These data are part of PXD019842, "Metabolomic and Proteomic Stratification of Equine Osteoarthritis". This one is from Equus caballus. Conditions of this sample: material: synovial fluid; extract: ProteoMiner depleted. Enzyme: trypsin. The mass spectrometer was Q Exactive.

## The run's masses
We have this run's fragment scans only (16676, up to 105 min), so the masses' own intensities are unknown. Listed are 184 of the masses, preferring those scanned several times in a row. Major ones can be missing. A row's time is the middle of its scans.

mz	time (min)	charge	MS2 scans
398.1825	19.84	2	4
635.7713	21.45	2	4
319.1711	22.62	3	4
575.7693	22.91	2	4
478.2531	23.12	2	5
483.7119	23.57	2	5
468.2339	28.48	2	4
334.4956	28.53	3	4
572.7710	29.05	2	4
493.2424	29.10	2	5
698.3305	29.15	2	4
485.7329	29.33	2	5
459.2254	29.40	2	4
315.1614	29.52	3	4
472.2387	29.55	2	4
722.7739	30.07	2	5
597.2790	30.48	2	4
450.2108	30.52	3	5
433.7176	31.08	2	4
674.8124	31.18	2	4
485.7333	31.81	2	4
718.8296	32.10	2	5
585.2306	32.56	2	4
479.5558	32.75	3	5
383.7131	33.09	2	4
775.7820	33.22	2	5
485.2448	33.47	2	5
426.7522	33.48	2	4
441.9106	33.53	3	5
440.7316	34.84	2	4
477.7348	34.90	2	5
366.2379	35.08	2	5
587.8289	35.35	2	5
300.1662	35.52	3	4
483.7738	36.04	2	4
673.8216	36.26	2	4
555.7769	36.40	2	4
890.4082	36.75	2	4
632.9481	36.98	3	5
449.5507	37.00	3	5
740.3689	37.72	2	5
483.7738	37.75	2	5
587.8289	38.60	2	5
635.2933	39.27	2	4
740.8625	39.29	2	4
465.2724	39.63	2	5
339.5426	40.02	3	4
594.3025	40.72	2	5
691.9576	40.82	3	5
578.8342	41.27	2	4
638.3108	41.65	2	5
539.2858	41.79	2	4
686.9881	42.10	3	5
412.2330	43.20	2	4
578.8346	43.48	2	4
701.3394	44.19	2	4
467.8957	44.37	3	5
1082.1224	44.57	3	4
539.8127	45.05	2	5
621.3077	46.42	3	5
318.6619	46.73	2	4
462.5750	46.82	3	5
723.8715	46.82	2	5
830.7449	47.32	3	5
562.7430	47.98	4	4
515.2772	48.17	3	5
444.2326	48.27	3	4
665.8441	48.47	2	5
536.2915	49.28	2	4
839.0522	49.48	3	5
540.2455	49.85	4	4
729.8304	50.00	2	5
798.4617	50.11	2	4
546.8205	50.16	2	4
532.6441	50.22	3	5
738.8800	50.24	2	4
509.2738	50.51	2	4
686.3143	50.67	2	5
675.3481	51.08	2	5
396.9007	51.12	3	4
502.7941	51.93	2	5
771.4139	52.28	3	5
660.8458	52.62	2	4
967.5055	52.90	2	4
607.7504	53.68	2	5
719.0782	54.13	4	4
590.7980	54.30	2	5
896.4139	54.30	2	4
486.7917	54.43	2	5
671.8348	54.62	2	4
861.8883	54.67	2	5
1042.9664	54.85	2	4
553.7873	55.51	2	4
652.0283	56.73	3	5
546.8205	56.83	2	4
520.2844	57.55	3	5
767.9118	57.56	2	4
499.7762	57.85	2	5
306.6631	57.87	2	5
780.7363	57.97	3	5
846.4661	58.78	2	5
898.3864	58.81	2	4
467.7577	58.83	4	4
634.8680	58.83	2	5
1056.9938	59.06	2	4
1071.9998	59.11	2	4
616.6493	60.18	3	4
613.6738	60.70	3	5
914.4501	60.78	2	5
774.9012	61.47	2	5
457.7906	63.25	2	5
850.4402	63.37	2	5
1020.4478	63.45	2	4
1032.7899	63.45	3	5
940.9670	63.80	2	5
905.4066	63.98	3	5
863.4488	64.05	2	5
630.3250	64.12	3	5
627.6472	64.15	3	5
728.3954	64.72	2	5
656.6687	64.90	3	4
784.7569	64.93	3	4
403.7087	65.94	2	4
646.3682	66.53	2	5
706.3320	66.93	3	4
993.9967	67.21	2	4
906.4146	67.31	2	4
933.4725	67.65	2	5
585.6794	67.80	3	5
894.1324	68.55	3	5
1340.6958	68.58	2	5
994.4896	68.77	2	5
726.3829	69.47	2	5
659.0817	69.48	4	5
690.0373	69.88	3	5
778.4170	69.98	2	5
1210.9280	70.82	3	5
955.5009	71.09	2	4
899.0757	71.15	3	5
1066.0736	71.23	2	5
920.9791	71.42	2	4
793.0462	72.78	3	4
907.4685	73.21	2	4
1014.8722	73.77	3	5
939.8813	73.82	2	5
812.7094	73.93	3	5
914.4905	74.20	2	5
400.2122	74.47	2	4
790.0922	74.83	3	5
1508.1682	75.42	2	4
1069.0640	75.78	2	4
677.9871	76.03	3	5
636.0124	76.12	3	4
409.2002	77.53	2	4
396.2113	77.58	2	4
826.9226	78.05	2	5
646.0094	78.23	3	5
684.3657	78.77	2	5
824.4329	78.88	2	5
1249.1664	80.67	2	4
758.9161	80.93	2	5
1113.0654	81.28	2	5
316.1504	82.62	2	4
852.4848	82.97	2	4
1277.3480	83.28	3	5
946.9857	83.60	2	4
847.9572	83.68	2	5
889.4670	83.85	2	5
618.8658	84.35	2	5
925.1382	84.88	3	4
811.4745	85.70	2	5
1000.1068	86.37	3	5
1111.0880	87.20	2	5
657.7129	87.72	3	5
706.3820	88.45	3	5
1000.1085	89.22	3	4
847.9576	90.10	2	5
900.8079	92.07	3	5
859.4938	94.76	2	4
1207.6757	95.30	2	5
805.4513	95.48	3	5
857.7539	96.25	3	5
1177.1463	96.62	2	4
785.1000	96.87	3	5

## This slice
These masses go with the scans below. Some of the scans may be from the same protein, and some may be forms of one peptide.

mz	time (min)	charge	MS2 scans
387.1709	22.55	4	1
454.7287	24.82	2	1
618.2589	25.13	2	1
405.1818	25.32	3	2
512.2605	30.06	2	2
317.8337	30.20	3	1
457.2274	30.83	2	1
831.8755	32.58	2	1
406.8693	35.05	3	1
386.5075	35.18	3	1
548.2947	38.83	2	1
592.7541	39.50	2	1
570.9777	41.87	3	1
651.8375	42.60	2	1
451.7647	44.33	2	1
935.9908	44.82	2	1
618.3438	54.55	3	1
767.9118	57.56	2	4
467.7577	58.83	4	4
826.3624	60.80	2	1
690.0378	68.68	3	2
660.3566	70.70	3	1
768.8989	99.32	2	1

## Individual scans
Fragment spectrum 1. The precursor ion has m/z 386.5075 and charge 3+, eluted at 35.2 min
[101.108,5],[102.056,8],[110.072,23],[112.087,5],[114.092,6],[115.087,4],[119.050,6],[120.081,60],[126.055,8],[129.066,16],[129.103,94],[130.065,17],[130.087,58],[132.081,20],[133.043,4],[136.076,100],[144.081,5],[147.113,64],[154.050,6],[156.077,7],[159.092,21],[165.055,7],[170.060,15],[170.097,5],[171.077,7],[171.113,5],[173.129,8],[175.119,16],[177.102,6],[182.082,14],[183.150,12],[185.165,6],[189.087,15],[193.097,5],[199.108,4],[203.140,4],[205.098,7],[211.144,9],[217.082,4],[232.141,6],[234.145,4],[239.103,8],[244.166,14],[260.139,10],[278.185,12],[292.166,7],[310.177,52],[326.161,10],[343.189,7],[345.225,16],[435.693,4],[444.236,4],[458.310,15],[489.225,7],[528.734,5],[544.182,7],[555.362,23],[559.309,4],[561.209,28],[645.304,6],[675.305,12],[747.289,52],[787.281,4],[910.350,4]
Putative peptide: TWREC[+57.0215]DYK (98%)
From: Thiol proteinase inhibitor (KNG1, A0A5F5PUE2)
Marked peaks: 147.11 is y1; 310.18 is y2; 435.69 is y6++; 528.73 is y7++; 444.24 is b3; 129.10 is y1-H2O; 130.09 is y1-NH3; 292.17 is y2-H2O; 260.14 is a2; 561.21 is internal REC[+57.0215]D; 101.11 is imm(K); 102.06 is imm(E); 112.09 is imm(R-NH3); 133.04 is imm(C(cam)); 136.08 is imm(Y); 159.09 is imm(W)

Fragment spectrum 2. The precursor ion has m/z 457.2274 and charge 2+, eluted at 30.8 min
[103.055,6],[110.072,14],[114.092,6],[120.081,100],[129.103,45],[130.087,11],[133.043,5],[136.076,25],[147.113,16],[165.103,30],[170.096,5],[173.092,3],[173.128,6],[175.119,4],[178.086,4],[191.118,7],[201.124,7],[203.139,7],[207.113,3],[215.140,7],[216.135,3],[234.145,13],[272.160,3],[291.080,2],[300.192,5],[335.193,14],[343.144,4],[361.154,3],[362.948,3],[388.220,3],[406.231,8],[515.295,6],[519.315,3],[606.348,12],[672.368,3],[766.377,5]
Putative peptide: FC[+57.0215]SLATSK (99%)
From: Complement C3 (C3, A0A9L0RG95)
Marked peaks: 147.11 is y1; 234.15 is y2; 335.19 is y3; 406.23 is y4; 519.32 is y5; 606.35 is y6; 766.38 is y7; 129.10 is y1-H2O; 130.09 is y1-NH3; 216.14 is y2-H2O; 388.22 is y4-H2O; 173.09 is internal AT; 173.13 is internal SL-CO; 201.12 is internal SL; 272.16 is internal SLA; 343.14 is internal C[+57.0215]SL-H2O; 361.15 is internal C[+57.0215]SL; 120.08 is imm(F); 133.04 is imm(C(cam))

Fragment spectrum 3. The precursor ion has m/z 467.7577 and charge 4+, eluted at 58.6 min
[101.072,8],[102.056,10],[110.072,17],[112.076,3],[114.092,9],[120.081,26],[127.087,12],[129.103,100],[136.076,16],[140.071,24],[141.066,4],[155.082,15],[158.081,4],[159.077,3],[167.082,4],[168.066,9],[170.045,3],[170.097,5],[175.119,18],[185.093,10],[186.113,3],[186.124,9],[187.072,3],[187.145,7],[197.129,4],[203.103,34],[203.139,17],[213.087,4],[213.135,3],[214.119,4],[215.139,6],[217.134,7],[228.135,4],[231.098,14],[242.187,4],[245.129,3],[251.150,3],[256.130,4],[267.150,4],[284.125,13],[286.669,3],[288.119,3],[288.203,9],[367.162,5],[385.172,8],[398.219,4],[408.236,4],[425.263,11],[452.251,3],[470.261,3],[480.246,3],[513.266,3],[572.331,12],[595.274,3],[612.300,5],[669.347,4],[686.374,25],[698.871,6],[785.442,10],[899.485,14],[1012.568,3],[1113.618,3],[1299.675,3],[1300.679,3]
Putative peptide: TELKPGETLNVNFHLR (99%)
From: Complement C3 (C3, A0A9L0RG95)
Marked peaks: 175.12 is y1; 288.20 is y2; 425.26 is y3; 213.14 is y3++; 572.33 is y4; 286.67 is y4++; 686.37 is y5; 785.44 is y6; 899.49 is y7; 1012.57 is y8; 1113.62 is y9; 1299.68 is y11; 698.87 is y12++; 231.10 is b2; 408.24 is y3-NH3; 669.35 is y5-NH3; 213.09 is b2-H2O; 203.10 is a2; 284.13 is internal PGE; 288.12 is internal GET; 385.17 is internal PGET; 398.22 is internal FHL; 612.30 is internal PGETLN; 102.06 is imm(E); 110.07 is imm(H); 120.08 is imm(F); 1300.68 is y11 13C

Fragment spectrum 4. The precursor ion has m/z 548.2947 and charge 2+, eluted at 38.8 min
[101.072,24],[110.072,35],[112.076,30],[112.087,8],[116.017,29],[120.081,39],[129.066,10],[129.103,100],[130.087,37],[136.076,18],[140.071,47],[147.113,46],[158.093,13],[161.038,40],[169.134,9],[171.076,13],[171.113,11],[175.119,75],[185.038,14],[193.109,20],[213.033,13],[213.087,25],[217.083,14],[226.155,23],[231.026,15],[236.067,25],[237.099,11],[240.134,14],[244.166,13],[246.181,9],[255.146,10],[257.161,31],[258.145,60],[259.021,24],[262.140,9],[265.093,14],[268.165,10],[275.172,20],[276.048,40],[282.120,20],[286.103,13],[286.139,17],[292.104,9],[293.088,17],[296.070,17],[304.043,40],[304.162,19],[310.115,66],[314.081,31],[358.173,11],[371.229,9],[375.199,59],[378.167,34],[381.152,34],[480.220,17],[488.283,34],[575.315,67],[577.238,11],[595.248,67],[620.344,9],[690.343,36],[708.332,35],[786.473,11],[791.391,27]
Putative peptide: DH[+57.0215]AVDLIQK (50%); or [+57.0215]-DHAVDLIQK (20%); or D[+57.0215]HAVDLIQK (5%)
The site of the modification is ambiguous.
From: C4a anaphylatoxin (LOC100059239, A0A9L0R7H5), if the peptide is right
Marked peaks (best match): 147.11 is y1; 275.17 is y2; 786.47 is y7; 310.12 is b2; 381.15 is b3; 480.22 is b4; 595.25 is b5; 708.33 is b6; 129.10 is y1-H2O; 130.09 is y1-NH3; 257.16 is y2-H2O; 258.15 is y2-NH3; 371.23 is y3-NH3; 292.10 is b2-H2O; 577.24 is b5-H2O; 282.12 is a2; 286.14 is internal AVD; 101.07 is imm(Q); 110.07 is imm(H)

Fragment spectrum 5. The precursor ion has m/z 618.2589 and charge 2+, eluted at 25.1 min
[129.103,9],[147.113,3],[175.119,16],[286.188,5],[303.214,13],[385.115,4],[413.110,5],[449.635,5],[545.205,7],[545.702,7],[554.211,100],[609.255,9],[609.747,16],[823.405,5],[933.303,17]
Putative peptide: C[+57.0215]TEGFNSDRK, carrying a sodium ion in place of a proton (+21.982 Da) at an undetermined site (40%)
From: Vitronectin (VTN, F6V881), if the peptide is right
Marked peaks: 147.11 is y1; 303.21 is y2; 823.41 is y7; 413.11 is b3; 933.30 is b8; 545.21 is b9++; 129.10 is y1-H2O; 286.19 is y2-NH3; 385.12 is a3; 609.26 is prec-H2O++; 609.75 is prec-NH3++; 545.70 is b9++ 13C

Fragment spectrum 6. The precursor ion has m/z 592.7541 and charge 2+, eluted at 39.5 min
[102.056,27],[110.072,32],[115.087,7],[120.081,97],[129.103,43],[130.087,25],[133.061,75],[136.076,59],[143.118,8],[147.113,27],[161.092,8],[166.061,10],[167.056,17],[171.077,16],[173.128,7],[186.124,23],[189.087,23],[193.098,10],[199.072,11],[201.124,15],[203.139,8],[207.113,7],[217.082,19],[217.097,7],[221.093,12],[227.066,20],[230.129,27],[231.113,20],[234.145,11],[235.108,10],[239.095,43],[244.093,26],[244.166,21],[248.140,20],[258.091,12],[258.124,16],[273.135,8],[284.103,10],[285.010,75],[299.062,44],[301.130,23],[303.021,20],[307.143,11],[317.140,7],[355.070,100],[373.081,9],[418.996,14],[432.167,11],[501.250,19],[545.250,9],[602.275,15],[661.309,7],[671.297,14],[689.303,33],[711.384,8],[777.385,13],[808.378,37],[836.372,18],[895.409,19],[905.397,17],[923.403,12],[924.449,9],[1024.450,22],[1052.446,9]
Putative peptide: C[+57.0215]RDLGSFSEN (99%)
From: Complement C3 (C3, A0A9L0RG95)
Marked peaks: 133.06 is y1; 317.14 is b2; 432.17 is b3; 545.25 is b4; 602.28 is b5; 689.30 is b6; 836.37 is b7; 923.40 is b8; 1052.45 is b9; 244.09 is y2-H2O; 671.30 is b6-H2O; 905.40 is b8-H2O; 661.31 is a6; 808.38 is a7; 895.41 is a8; 1024.45 is a9; 102.06 is imm(E); 120.08 is imm(F)

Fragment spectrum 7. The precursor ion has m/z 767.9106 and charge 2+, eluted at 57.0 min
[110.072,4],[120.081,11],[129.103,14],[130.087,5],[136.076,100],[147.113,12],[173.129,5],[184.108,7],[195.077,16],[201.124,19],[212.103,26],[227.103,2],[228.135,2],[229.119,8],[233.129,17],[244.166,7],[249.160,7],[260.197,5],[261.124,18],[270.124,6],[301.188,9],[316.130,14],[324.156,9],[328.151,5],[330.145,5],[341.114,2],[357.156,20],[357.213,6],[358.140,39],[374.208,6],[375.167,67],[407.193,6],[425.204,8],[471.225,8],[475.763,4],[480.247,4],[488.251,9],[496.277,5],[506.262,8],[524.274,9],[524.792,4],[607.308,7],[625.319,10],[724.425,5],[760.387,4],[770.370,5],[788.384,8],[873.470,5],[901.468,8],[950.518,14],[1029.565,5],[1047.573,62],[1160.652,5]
Putative peptide: NPYLPPETVTYLK (99%)
From: Apolipoprotein D (APOD, A0A9L0SZP4)
Marked peaks: 147.11 is y1; 260.20 is y2; 724.43 is y6; 950.52 is y8; 475.76 is y8++; 1047.57 is y9; 1160.65 is y10; 212.10 is b2; 375.17 is b3; 488.25 is b4; 129.10 is y1-H2O; 130.09 is y1-NH3; 1029.57 is y9-H2O; 195.08 is b2-NH3; 357.16 is b3-H2O; 358.14 is b3-NH3; 471.23 is b4-NH3; 184.11 is a2; 173.13 is internal TV-CO; 201.12 is internal TV; 227.10 is internal PE; 233.13 is internal PY-CO; 261.12 is internal PY; 324.16 is internal PPE; 328.15 is internal PET; 374.21 is internal PYL; 425.20 is internal PPET; 524.27 is internal PPETV; 625.32 is internal PPETVT; 136.08 is imm(Y)

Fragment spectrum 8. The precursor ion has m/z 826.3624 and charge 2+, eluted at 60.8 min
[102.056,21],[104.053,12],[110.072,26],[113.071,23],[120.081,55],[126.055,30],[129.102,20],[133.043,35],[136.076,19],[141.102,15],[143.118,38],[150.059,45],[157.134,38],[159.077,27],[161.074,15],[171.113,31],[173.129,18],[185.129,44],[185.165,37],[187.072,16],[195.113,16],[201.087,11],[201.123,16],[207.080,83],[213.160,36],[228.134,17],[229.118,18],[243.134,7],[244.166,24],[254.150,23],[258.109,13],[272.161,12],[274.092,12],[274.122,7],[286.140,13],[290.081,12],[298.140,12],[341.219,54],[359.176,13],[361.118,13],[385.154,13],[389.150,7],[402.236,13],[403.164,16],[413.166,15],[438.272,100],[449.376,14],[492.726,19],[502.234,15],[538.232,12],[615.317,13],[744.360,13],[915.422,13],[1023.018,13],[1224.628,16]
Putative peptide: LVEC[+57.0215]LEGNC[+57.0215]AEGLGM (99%)
From: Prothrombin (F2, F7BFJ1)
Marked peaks: 150.06 is y1; 207.08 is y2; 213.16 is b2; 502.23 is b4; 615.32 is b5; 744.36 is b6; 915.42 is b8; 359.18 is y4-H2O; 185.17 is a2; 228.13 is internal GLG; 258.11 is internal AEG; 361.12 is internal C[+57.0215]AE; 385.15 is internal EC[+57.0215]L-H2O; 389.15 is internal VEC[+57.0215]; 403.16 is internal EC[+57.0215]L; 102.06 is imm(E); 104.05 is imm(M); 133.04 is imm(C(cam))

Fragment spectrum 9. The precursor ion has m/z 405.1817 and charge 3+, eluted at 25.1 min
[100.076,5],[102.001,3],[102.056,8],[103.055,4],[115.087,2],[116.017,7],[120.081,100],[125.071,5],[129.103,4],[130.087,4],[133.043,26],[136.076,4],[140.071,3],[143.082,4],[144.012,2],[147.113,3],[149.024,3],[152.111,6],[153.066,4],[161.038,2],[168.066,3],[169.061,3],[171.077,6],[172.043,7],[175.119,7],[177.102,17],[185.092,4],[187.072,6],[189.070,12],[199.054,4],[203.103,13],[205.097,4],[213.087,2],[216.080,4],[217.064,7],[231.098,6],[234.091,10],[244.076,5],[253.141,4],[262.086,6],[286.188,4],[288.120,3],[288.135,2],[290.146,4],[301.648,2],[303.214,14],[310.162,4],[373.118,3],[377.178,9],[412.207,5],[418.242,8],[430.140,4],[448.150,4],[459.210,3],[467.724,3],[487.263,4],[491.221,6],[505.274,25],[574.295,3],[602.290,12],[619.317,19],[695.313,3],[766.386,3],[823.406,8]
Putative peptide: C[+57.0215]TEGFNSDRK (99%)
From: Vitronectin (VTN, F6V881)
Marked peaks: 147.11 is y1; 303.21 is y2; 152.11 is y2++; 418.24 is y3; 505.27 is y4; 253.14 is y4++; 619.32 is y5; 310.16 is y5++; 766.39 is y6; 823.41 is y7; 412.21 is y7++; 262.09 is b2; 448.15 is b4; 129.10 is y1-H2O; 130.09 is y1-NH3; 286.19 is y2-NH3; 487.26 is y4-H2O; 602.29 is y5-NH3; 301.65 is y5-NH3++; 467.72 is y8-H2O++; 244.08 is b2-H2O; 373.12 is b3-H2O; 430.14 is b4-H2O; 133.04 is a1; 234.09 is a2; 169.06 is internal EG-H2O; 177.10 is internal GF-CO; 187.07 is internal EG; 203.10 is internal TE-CO; 205.10 is internal GF; 213.09 is internal TE-H2O; 231.10 is internal TE; 288.12 is internal TEG; 102.06 is imm(E); 120.08 is imm(F)

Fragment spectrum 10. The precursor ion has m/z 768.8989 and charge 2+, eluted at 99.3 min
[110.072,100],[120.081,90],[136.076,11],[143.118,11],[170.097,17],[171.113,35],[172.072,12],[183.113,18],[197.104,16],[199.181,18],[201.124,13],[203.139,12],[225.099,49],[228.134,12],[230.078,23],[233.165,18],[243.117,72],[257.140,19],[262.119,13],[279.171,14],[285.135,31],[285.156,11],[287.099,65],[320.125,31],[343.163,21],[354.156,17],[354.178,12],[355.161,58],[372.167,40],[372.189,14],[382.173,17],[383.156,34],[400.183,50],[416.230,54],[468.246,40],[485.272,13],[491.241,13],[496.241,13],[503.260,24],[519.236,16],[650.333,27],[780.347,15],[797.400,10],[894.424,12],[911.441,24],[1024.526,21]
Putative peptide: IGNDLLNFFSHFI (99%)
From: Apolipoprotein A-II (APOA2, P83704)
Marked peaks: 279.17 is y2; 416.23 is y3; 503.26 is y4; 650.33 is y5; 797.40 is y6; 911.44 is y7; 1024.53 is y8; 171.11 is b2; 285.16 is b3; 400.18 is b4; 894.42 is y7-NH3; 382.17 is b4-H2O; 383.16 is b4-NH3; 496.24 is b5-NH3; 143.12 is a2; 372.19 is a4; 172.07 is internal GN; 197.10 is internal SH-CO; 225.10 is internal SH; 228.13 is internal LN; 230.08 is internal ND; 257.14 is internal HF-CO; 262.12 is internal NF; 285.14 is internal HF; 287.10 is internal GND; 343.16 is internal NDL; 354.16 is internal FSH-H2O; 372.17 is internal FSH; 519.24 is internal FFSH; 110.07 is imm(H); 120.08 is imm(F)

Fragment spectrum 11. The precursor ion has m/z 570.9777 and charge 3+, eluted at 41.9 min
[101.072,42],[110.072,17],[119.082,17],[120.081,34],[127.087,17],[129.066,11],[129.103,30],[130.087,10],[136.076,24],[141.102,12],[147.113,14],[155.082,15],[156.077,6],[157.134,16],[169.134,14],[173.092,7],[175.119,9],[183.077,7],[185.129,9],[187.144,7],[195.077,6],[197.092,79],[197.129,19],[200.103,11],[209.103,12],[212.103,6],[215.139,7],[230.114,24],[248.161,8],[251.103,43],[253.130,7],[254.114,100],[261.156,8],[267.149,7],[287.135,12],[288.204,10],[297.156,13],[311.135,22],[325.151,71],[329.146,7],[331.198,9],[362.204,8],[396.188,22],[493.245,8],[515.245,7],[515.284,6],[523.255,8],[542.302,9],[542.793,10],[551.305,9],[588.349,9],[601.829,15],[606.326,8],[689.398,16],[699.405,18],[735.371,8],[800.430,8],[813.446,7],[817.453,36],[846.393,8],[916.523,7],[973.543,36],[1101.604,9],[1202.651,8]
Putative peptide: VN[-17.0265]GAAITQGVQTTRPSK (75%)
From: a variant or close relative of Immmunoglobulin lambda light chain variable region (IGL, A0A0A1E981), if the peptide is right
Marked peaks: 147.11 is y1; 331.20 is y3; 588.35 is y5; 689.40 is y6; 817.45 is y7; 916.52 is y8; 973.54 is y9; 1101.60 is y10; 551.31 is y10++; 1202.65 is y11; 601.83 is y11++; 197.09 is b2; 254.11 is b3; 325.15 is b4; 396.19 is b5; 129.10 is y1-H2O; 130.09 is y1-NH3; 800.43 is y7-NH3; 542.30 is y10-H2O++; 542.79 is y10-NH3++; 297.16 is a4; 129.07 is internal GA; 157.13 is internal AI-CO; 185.13 is internal AI; 187.14 is internal IT-CO; 197.13 is internal IT-H2O; 200.10 is internal GAA; 212.10 is internal TQ-H2O; 215.14 is internal IT; 230.11 is internal TQ; 287.14 is internal TQG; 101.07 is imm(Q)

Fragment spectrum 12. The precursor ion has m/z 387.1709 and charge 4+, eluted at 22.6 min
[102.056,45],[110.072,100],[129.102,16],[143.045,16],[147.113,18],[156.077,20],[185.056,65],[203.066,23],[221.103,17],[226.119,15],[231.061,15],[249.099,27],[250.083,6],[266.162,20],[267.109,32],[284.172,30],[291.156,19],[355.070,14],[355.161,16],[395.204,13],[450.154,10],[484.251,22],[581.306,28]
Putative peptide: DDNEHPQEPAEHK (90%)
From: Serpin family A member 1 (SERPINA1, A0A5F5PRE7)
Marked peaks: 147.11 is y1; 284.17 is y2; 484.25 is y4; 581.31 is y5; 291.16 is y5++; 231.06 is b2; 129.10 is y1-H2O; 266.16 is y2-H2O; 395.20 is y3-H2O; 203.07 is a2; 226.12 is internal PQ; 249.10 is internal EH-H2O; 267.11 is internal EH; 355.16 is internal PQE; 102.06 is imm(E); 110.07 is imm(H)

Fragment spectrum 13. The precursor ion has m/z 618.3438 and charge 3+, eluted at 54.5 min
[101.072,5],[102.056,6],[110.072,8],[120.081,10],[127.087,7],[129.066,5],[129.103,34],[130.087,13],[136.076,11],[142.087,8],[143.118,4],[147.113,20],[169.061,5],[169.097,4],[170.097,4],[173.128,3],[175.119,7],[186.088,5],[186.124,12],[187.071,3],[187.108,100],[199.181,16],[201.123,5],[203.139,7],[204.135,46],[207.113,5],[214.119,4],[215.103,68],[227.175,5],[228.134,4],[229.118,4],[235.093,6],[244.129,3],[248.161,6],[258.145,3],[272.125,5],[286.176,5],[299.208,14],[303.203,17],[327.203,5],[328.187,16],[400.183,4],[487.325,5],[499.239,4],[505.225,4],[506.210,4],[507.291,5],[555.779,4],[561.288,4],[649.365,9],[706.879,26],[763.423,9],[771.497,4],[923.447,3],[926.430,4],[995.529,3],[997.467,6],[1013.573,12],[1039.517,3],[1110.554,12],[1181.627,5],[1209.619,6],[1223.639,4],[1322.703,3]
Putative peptide: DVLLN[+0.9840]GVQPSRADALVGK (98%)
From: Complement C3 (C3, A0A9L0RG95)
Marked peaks: 147.11 is y1; 204.14 is y2; 303.20 is y3; 487.33 is y5; 1013.57 is y10; 507.29 is y10++; 649.37 is y13++; 706.88 is y14++; 763.42 is y15++; 215.10 is b2; 328.19 is b3; 129.10 is y1-H2O; 130.09 is y1-NH3; 186.12 is y2-H2O; 286.18 is y3-NH3; 187.11 is a2; 187.07 is internal AD; 199.18 is internal LL-CO; 201.12 is internal LN[+0.9840]-CO; 227.18 is internal LL; 228.13 is internal VQ; 229.12 is internal LN[+0.9840]; 272.13 is internal N[+0.9840]GV; 400.18 is internal N[+0.9840]GVQ; 101.07 is imm(Q)

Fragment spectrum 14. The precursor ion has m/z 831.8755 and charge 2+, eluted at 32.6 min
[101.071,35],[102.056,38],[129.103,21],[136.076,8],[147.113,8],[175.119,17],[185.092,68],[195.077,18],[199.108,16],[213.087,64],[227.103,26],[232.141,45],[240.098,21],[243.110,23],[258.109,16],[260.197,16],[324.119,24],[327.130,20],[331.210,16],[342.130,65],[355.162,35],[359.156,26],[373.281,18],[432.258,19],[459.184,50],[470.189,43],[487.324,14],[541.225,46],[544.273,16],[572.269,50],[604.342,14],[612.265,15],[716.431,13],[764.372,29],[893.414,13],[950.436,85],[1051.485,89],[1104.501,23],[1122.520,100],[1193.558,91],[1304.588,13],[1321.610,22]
Putative peptide: DPEQAATGEC[+57.0215]TATVGR (99%)
From: Thiol proteinase inhibitor (KNG1, A0A5F5PUE2)
Marked peaks: 175.12 is y1; 232.14 is y2; 331.21 is y3; 432.26 is y4; 604.34 is y6; 764.37 is y7; 893.41 is y8; 950.44 is y9; 1051.49 is y10; 1122.52 is y11; 1193.56 is y12; 1321.61 is y13; 213.09 is b2; 342.13 is b3; 470.19 is b4; 541.23 is b5; 612.27 is b6; 1104.50 is y11-H2O; 1304.59 is y13-NH3; 195.08 is b2-H2O; 324.12 is b3-H2O; 185.09 is a2; 199.11 is internal PE-CO; 227.10 is internal PE; 240.10 is internal EQ-H2O; 258.11 is internal EQ; 355.16 is internal PEQ; 359.16 is internal ATGE; 101.07 is imm(Q); 102.06 is imm(E)

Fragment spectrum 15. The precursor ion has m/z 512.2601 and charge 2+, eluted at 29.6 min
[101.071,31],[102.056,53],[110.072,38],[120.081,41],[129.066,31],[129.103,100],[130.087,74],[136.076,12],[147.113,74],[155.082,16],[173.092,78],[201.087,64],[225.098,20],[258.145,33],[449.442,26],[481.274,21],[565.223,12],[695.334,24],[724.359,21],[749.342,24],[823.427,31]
Putative peptide: AEVQDALQK plus a sodium ion in place of a proton (+21.982 Da), site not determined (90%)
From: C4a anaphylatoxin (LOC100059239, A0A9L0R7H5)
Marked peaks: 147.11 is y1; 724.36 is y6; 823.43 is y7; 201.09 is b2; 565.22 is b5; 749.34 is b7; 129.10 is y1-H2O; 130.09 is y1-NH3; 258.15 is y2-NH3; 173.09 is a2; 101.07 is imm(Q); 102.06 is imm(E)

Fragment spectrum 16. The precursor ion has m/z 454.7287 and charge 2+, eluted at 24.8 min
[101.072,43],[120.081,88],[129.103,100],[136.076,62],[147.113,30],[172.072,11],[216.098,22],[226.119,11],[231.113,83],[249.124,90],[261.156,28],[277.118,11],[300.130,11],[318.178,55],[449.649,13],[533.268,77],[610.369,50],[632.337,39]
Putative peptide: EFVSQGNK (99%)
From: Complement C1r subcomponent (C1R, F6Z5L1)
Marked peaks: 147.11 is y1; 261.16 is y2; 318.18 is y3; 533.27 is y5; 632.34 is y6; 277.12 is b2; 129.10 is y1-H2O; 249.12 is a2; 172.07 is internal GN; 216.10 is internal SQ; 300.13 is internal QGN; 101.07 is imm(Q); 120.08 is imm(F)

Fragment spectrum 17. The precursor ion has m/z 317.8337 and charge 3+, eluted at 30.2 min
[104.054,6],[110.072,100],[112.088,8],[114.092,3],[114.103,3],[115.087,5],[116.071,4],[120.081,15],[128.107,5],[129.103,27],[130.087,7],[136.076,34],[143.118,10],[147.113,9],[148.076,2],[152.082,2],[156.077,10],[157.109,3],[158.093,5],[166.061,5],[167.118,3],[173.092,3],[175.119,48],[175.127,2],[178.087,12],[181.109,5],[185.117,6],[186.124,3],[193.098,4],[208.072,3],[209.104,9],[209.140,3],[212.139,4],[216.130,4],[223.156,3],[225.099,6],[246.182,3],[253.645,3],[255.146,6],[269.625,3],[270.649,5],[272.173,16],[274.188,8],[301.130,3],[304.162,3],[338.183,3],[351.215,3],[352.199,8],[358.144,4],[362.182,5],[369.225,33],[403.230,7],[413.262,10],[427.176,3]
Putative peptide: KMDAHPPR (98%)
From: Gelsolin (GSN, Q28372)
Marked peaks: 175.12 is y1; 272.17 is y2; 369.23 is y3; 185.12 is y3++; 253.65 is y4++; 157.11 is y1-H2O; 158.09 is y1-NH3; 255.15 is y2-NH3; 351.22 is y3-H2O; 352.20 is y3-NH3; 358.14 is b3-NH3; 181.11 is internal AH-CO; 209.10 is internal AH; 104.05 is imm(M); 110.07 is imm(H); 112.09 is imm(R-NH3)

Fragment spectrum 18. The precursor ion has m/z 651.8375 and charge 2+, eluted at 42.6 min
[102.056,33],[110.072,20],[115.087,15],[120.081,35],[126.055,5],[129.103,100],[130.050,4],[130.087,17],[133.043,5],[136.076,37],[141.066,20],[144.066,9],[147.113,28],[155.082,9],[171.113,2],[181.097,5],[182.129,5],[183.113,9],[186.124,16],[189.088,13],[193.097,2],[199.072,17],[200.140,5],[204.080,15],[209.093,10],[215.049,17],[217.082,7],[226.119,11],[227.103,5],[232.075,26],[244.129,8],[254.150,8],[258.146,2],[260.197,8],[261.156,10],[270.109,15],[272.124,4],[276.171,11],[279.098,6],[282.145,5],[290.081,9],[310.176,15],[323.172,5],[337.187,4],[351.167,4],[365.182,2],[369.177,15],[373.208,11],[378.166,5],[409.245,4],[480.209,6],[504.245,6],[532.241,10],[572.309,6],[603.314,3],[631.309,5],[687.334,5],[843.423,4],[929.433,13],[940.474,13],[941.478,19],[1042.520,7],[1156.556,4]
Putative peptide: KFSGKTLEENK plus a sodium ion in place of a proton (+21.982 Da), site not determined (40%); or DTEGLRQELNK (30%)
The evidence is split between these peptides.
From: Peptidyl-prolyl cis-trans isomerase E (A0A9L0TF16), if the peptide is right
Marked peaks (best match): 147.11 is y1; 261.16 is y2; 940.47 is y8; 276.17 is b2; 1042.52 is b9; 1156.56 is b10; 129.10 is y1-H2O; 130.09 is y1-NH3; 244.13 is y2-NH3; 369.18 is y6-H2O++; 102.06 is imm(E); 120.08 is imm(F)

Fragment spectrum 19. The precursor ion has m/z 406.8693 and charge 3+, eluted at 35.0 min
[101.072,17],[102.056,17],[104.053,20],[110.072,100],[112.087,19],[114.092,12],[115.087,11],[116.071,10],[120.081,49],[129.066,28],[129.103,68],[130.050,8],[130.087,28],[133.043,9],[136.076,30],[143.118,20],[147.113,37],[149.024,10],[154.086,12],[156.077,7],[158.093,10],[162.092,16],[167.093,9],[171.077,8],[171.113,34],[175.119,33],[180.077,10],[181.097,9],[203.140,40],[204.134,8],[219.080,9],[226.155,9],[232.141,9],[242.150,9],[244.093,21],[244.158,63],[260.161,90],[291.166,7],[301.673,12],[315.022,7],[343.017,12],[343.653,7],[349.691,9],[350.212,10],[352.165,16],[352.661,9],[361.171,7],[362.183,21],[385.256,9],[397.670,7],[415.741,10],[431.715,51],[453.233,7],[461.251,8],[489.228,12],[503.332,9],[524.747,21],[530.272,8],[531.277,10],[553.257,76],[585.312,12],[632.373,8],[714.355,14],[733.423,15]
Putative peptide: LGADMEDVRGR (99%)
From: Apolipoprotein E (APOE, F6VBP9)
Marked peaks: 175.12 is y1; 232.14 is y2; 244.16 is y4++; 301.67 is y5++; 431.72 is y7++; 489.23 is y8++; 524.75 is y9++; 553.26 is y10++; 171.11 is b2; 242.15 is b3; 158.09 is y1-NH3; 585.31 is y5-NH3; 714.36 is y6-NH3; 143.12 is a2; 244.09 is internal GAD; 102.06 is imm(E); 104.05 is imm(M); 112.09 is imm(R-NH3)

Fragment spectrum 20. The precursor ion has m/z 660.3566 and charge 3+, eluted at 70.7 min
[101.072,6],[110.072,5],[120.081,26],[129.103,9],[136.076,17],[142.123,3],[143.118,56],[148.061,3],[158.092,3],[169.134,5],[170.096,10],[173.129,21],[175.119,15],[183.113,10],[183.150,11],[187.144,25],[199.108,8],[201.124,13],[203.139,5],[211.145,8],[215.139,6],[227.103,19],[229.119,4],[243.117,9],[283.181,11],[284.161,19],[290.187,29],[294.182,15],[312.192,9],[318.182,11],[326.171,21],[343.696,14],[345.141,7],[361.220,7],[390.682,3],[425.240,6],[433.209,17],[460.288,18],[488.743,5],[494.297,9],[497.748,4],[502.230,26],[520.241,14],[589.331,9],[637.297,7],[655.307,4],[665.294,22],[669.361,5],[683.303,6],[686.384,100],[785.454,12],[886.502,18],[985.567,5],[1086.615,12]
Putative peptide: [+57.0215]-LFDSYPITVTVPEVVSR (70%)
From: Clusterin (CLU, Q29482), if the peptide is right
Marked peaks: 175.12 is y1; 361.22 is y3; 460.29 is y4; 589.33 is y5; 686.38 is y6; 343.70 is y6++; 785.45 is y7; 886.50 is y8; 985.57 is y9; 1086.62 is y10; 318.18 is b2; 433.21 is b3; 520.24 is b4; 683.30 is b5; 158.09 is y1-NH3; 669.36 is y6-NH3; 502.23 is b4-H2O; 665.29 is b5-H2O; 143.12 is a1; 290.19 is a2; 655.31 is a5; 173.13 is internal TV-CO; 183.11 is internal TV-H2O; 183.15 is internal PI-CO; 187.14 is internal IT-CO; 199.11 is internal PE-CO; 201.12 is internal TV; 211.15 is internal PI; 215.14 is internal IT; 227.10 is internal PE; 229.12 is internal EV; 294.18 is internal PIT-H2O; 312.19 is internal PIT; 326.17 is internal VPE; 425.24 is internal VPEV; 120.08 is imm(F); 136.08 is imm(Y)

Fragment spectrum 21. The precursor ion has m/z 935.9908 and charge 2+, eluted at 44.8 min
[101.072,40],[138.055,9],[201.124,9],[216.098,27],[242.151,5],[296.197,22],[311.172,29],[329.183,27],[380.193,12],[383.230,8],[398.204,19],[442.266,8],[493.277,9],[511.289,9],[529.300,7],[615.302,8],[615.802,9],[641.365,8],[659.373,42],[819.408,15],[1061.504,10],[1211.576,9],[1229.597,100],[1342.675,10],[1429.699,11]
Putative peptide: LSLGASLHMTAREDGLTV (60%)
From: Extracellular matrix organizing protein FRAS1 (FRAS1, A0A9L0TG23), if the peptide is right
Marked peaks: 1229.60 is y11; 615.30 is y11++; 1342.68 is y12; 1429.70 is y13; 201.12 is b2; 442.27 is b5; 529.30 is b6; 1211.58 is y11-H2O; 296.20 is b3-H2O; 511.29 is b6-H2O; 216.10 is internal GAS; 242.15 is internal LGA; 329.18 is internal SLGA; 615.80 is y11++ 13C

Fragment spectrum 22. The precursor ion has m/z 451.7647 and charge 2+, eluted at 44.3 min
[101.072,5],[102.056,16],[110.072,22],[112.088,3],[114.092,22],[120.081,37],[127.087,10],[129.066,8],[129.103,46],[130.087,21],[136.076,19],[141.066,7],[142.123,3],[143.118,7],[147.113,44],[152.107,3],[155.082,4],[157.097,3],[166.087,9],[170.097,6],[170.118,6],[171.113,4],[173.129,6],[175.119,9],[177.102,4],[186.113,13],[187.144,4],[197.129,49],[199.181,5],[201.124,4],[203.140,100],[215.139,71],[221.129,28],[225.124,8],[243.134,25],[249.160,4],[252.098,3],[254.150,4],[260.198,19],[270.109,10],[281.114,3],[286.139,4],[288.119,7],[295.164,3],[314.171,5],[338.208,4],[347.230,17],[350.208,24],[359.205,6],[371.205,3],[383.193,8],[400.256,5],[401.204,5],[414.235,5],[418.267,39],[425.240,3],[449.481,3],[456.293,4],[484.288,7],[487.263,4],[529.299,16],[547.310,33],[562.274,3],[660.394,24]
Putative peptide: ELLEASLK (99%)
From: Carboxylic ester hydrolase (LOC100050685, A0A9L0SFT5)
Marked peaks: 147.11 is y1; 260.20 is y2; 347.23 is y3; 418.27 is y4; 547.31 is y5; 660.39 is y6; 243.13 is b2; 129.10 is y1-H2O; 130.09 is y1-NH3; 400.26 is y4-H2O; 201.12 is y4-NH3++; 529.30 is y5-H2O; 225.12 is b2-H2O; 338.21 is b3-H2O; 102.06 is a1; 215.14 is a2; 270.11 is internal EAS-H2O; 288.12 is internal EAS; 314.17 is internal LEA; 401.20 is internal LEAS
Looks chimeric with: RDVLLNGVQPSR, charge 3, m/z 451.93; its peaks: 175.12 is y1; 359.21 is y3; 371.21 is b3; 484.29 is b4; 487.26 is y4

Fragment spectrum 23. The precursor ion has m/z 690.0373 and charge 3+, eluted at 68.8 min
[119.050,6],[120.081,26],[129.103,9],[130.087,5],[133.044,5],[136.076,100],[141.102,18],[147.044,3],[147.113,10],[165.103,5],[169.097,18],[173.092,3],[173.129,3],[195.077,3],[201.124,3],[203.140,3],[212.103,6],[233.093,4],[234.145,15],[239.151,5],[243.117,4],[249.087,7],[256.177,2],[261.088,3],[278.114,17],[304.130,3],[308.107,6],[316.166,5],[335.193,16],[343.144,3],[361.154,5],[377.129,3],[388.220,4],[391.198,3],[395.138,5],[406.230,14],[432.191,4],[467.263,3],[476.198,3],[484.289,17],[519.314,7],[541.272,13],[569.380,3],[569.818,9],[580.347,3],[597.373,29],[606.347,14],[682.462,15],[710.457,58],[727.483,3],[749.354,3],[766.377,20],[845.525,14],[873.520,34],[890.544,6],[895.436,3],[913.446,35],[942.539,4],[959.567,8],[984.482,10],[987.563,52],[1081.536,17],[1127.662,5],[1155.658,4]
Relative to scan 2, the neutral mass is about 1154.65 Da heavier. Shared peaks include scan 2's y1, y2, y3, y4, y5, y6 and y7.
Putative peptide: VRVELLYNPAFC[+57.0215]SLATSK (99%)
From: Complement C3 (C3, A0A9L0RG95)
Marked peaks: 147.11 is y1; 234.15 is y2; 335.19 is y3; 406.23 is y4; 519.31 is y5; 606.35 is y6; 766.38 is y7; 913.45 is y8; 984.48 is y9; 1081.54 is y10; 541.27 is y10++; 256.18 is b2; 484.29 is b4; 597.37 is b5; 710.46 is b6; 873.52 is b7; 987.56 is b8; 1155.66 is b10; 129.10 is y1-H2O; 130.09 is y1-NH3; 388.22 is y4-H2O; 749.35 is y7-NH3; 895.44 is y8-H2O; 239.15 is b2-NH3; 467.26 is b4-NH3; 580.35 is b5-NH3; 569.82 is b10-NH3++; 569.38 is a5; 682.46 is a6; 845.53 is a7; 959.57 is a8; 1127.66 is a10; 141.10 is internal PA-CO; 169.10 is internal PA; 173.09 is internal AT; 173.13 is internal SL-CO; 201.12 is internal SL; 212.10 is internal NP; 278.11 is internal YN; 308.11 is internal FC[+57.0215]; 316.17 is internal PAF; 343.14 is internal C[+57.0215]SL-H2O; 361.15 is internal C[+57.0215]SL; 377.13 is internal FC[+57.0215]S-H2O; 391.20 is internal LYN; 395.14 is internal FC[+57.0215]S; 432.19 is internal C[+57.0215]SLA; 476.20 is internal PAFC[+57.0215]; 120.08 is imm(F); 133.04 is imm(C(cam)); 136.08 is imm(Y)

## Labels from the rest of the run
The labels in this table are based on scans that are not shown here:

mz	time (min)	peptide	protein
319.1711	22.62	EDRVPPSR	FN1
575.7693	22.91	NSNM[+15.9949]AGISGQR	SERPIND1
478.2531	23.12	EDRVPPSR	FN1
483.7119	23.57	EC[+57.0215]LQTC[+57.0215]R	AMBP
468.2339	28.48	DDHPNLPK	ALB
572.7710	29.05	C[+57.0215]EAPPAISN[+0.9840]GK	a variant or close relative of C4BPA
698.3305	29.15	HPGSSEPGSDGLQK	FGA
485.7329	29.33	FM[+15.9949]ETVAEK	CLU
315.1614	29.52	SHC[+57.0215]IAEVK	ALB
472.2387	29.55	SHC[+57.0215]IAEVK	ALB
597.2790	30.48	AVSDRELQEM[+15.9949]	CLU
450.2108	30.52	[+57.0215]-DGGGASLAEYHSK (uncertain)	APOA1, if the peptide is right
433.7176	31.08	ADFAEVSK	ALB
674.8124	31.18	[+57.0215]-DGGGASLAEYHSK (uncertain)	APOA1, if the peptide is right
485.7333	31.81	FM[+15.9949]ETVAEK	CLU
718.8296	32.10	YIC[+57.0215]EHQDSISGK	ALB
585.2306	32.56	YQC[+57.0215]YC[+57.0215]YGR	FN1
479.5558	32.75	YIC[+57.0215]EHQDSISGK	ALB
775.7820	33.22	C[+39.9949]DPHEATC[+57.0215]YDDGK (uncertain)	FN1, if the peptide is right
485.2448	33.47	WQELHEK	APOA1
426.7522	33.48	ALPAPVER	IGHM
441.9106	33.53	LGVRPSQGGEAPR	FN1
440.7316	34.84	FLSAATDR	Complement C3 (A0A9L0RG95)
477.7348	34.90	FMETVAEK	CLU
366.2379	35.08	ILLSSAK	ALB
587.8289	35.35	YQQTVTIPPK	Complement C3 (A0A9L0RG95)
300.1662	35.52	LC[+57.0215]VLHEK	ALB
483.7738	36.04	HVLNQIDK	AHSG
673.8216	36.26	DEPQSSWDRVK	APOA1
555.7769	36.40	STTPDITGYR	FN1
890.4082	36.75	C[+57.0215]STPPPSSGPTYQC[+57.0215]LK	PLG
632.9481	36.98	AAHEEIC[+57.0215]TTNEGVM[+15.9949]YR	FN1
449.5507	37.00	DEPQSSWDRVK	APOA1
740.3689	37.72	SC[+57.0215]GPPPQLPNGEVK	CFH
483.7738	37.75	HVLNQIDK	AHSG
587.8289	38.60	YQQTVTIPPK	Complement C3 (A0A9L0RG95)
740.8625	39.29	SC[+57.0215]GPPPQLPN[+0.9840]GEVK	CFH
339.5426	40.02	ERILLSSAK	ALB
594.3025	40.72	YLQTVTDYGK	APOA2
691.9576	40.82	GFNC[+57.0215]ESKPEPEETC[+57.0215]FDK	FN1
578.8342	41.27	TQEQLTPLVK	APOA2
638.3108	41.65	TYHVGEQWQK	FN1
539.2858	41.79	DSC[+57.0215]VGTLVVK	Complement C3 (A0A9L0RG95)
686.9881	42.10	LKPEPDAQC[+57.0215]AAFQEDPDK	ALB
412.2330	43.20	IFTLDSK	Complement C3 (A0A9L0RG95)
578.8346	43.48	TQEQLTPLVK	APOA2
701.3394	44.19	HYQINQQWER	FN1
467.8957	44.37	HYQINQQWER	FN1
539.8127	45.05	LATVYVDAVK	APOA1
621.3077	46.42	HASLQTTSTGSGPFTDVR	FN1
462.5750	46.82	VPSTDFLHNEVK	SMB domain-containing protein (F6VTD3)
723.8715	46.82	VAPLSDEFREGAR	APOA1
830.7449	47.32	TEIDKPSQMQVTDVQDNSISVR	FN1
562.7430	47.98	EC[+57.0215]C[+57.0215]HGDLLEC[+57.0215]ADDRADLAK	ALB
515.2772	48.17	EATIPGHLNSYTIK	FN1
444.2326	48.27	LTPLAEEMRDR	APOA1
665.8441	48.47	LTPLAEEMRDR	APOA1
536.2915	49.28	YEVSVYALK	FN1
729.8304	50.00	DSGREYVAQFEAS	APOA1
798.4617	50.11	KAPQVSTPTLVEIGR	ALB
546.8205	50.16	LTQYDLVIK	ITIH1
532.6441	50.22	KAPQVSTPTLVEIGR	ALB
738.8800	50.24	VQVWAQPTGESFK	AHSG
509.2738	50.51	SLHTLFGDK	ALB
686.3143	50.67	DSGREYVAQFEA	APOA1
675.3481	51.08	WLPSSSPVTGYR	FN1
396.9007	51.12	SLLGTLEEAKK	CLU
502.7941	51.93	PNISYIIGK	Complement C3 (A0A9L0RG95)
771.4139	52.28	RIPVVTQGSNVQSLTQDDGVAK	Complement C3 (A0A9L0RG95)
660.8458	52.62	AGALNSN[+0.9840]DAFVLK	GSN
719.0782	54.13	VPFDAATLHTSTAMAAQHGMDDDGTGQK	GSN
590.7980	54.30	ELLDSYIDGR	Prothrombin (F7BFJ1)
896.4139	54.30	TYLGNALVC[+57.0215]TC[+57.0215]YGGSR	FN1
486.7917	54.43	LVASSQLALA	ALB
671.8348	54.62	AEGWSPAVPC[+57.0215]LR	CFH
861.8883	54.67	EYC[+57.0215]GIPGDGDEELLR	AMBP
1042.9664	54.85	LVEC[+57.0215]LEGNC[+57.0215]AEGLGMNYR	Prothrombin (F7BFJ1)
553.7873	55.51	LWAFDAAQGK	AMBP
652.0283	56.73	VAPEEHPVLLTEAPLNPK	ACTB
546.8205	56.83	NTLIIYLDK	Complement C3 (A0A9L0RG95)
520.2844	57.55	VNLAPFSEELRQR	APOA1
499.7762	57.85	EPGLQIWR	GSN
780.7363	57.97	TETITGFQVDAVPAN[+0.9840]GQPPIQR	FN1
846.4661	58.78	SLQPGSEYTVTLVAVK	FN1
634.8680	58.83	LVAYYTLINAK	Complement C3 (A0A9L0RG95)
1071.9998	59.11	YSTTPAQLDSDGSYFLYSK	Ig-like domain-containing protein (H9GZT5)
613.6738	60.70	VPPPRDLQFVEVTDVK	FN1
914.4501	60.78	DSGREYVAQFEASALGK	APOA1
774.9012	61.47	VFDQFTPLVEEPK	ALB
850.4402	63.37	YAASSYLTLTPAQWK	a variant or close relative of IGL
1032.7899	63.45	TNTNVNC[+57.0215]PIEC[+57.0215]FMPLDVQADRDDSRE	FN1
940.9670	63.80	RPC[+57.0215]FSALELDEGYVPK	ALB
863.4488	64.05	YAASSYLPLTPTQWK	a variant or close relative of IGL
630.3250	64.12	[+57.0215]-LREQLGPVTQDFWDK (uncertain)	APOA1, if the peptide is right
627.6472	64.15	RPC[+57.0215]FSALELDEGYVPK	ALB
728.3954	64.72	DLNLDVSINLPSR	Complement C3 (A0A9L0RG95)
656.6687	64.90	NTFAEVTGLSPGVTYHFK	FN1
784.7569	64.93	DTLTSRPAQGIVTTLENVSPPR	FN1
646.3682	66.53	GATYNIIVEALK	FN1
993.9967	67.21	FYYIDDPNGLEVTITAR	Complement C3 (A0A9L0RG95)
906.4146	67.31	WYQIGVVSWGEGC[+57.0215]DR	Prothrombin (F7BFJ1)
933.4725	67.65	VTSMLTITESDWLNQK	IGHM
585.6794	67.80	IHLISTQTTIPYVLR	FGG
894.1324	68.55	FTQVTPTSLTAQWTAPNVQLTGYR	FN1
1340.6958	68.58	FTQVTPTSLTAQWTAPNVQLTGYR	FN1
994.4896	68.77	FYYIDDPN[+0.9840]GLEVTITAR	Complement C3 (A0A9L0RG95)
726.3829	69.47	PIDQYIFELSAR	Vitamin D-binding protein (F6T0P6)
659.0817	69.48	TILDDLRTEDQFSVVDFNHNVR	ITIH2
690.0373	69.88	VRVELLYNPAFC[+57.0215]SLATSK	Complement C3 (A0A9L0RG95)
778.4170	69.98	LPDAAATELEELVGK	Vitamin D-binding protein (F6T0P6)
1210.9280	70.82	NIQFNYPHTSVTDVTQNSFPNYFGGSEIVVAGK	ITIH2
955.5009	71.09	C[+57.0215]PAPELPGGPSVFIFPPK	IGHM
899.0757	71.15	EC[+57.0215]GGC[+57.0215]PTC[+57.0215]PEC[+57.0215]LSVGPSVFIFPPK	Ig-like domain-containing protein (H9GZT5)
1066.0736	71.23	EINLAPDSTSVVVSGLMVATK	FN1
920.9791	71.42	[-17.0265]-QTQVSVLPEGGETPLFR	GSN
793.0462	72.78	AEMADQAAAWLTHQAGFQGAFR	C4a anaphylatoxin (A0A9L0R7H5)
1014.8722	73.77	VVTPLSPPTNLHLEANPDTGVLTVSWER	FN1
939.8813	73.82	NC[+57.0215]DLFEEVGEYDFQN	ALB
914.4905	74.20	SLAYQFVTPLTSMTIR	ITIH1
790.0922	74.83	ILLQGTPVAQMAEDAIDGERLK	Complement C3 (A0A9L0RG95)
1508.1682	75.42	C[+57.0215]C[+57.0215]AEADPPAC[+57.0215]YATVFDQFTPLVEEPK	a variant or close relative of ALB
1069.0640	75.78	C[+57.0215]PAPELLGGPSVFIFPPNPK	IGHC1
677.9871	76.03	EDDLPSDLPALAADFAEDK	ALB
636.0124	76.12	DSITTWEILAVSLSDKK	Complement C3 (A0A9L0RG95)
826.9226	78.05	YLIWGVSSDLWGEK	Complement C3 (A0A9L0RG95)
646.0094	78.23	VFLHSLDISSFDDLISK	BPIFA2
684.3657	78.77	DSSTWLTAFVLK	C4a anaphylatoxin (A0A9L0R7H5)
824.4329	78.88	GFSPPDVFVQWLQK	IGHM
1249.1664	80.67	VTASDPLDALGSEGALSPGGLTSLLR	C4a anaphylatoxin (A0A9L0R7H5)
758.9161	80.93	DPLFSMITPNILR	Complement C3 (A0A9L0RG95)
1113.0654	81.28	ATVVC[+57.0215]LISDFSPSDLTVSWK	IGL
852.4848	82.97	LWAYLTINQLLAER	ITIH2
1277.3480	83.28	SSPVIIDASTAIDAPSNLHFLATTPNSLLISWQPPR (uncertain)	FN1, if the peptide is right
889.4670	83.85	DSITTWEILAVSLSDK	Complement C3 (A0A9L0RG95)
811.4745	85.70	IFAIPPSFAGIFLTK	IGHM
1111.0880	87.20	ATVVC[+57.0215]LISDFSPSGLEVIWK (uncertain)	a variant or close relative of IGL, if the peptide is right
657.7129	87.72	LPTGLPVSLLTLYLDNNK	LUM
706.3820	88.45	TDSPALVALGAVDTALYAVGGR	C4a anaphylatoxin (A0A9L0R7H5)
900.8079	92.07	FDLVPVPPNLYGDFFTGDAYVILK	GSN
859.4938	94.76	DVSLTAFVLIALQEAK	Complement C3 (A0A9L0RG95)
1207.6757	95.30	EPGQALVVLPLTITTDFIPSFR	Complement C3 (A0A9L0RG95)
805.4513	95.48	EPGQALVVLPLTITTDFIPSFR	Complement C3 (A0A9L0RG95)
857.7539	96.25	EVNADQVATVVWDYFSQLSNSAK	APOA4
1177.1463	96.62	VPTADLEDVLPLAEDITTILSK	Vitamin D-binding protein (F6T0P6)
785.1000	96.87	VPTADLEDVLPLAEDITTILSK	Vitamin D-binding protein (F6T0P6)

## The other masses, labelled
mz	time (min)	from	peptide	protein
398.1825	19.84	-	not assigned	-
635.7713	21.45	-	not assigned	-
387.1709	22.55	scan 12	DDNEHPQEPAEHK	SERPINA1
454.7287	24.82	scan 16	EFVSQGNK	C1R
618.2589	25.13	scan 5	C[+57.0215]TEGFNSDRK + a sodium ion in place of a proton (+21.982 Da) (site open) (only a guess)	VTN, if the peptide is right
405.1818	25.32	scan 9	C[+57.0215]TEGFNSDRK	VTN
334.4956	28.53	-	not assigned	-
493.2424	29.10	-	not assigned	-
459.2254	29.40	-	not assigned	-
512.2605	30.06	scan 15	AEVQDALQK with a sodium ion in place of a proton (+21.982 Da); the site is not settled	C4a anaphylatoxin (A0A9L0R7H5)
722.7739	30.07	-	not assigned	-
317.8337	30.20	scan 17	KMDAHPPR	GSN
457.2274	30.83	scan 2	FC[+57.0215]SLATSK	Complement C3 (A0A9L0RG95)
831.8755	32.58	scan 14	DPEQAATGEC[+57.0215]TATVGR	KNG1
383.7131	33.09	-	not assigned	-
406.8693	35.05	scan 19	LGADMEDVRGR	APOE
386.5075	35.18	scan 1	TWREC[+57.0215]DYK	KNG1
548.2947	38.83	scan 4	DH[+57.0215]AVDLIQK (only a guess)	C4a anaphylatoxin (A0A9L0R7H5), if the peptide is right
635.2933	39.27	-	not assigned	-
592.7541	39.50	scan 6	C[+57.0215]RDLGSFSEN	Complement C3 (A0A9L0RG95)
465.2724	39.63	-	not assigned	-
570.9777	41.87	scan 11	VN[-17.0265]GAAITQGVQTTRPSK (uncertain)	a variant or close relative of IGL, if the peptide is right
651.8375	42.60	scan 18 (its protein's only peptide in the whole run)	KFSGKTLEENK + a sodium ion in place of a proton (+21.982 Da) (site open) (only a guess)	Peptidyl-prolyl cis-trans isomerase E (A0A9L0TF16), if the peptide is right (rests on one peptide)
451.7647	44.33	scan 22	ELLEASLK	Carboxylic ester hydrolase (A0A9L0SFT5)
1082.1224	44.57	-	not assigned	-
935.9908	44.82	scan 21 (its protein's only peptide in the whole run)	LSLGASLHMTAREDGLTV (uncertain)	FRAS1, if the peptide is right (rests on one peptide)
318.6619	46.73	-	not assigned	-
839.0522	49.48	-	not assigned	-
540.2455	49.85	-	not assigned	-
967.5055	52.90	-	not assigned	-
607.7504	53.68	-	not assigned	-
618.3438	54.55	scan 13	DVLLN[+0.9840]GVQPSRADALVGK	Complement C3 (A0A9L0RG95)
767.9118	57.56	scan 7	NPYLPPETVTYLK	APOD
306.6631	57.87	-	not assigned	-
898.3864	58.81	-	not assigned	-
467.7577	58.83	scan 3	TELKPGETLNVNFHLR	Complement C3 (A0A9L0RG95)
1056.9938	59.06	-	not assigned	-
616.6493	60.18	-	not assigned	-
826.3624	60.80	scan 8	LVEC[+57.0215]LEGNC[+57.0215]AEGLGM	Prothrombin (F7BFJ1)
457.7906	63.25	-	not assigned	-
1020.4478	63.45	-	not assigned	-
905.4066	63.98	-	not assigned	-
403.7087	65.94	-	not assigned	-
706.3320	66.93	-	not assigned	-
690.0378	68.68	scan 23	VRVELLYNPAFC[+57.0215]SLATSK	Complement C3 (A0A9L0RG95)
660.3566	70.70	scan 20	[+57.0215]-LFDSYPITVTVPEVVSR (uncertain)	CLU, if the peptide is right
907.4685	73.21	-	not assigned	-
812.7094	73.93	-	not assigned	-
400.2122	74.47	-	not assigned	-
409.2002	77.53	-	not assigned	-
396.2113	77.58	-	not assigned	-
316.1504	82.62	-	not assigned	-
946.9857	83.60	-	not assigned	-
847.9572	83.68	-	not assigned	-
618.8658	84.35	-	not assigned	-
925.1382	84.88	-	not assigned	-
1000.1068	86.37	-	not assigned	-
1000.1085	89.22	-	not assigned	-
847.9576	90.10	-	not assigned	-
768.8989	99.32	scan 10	IGNDLLNFFSHFI	APOA2

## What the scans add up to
- Scans 1 and 14: 2 peptides of Thiol proteinase inhibitor (KNG1, A0A5F5PUE2). These scans cover residues 89-112 of its 653 residues.
- Scans 2, 3, 6, 13 and 23: 5 peptides of Complement C3 (C3, A0A9L0RG95). These scans cover residues 378-395, 535-550, 935-952 and 1719-1728 of its 1736 residues.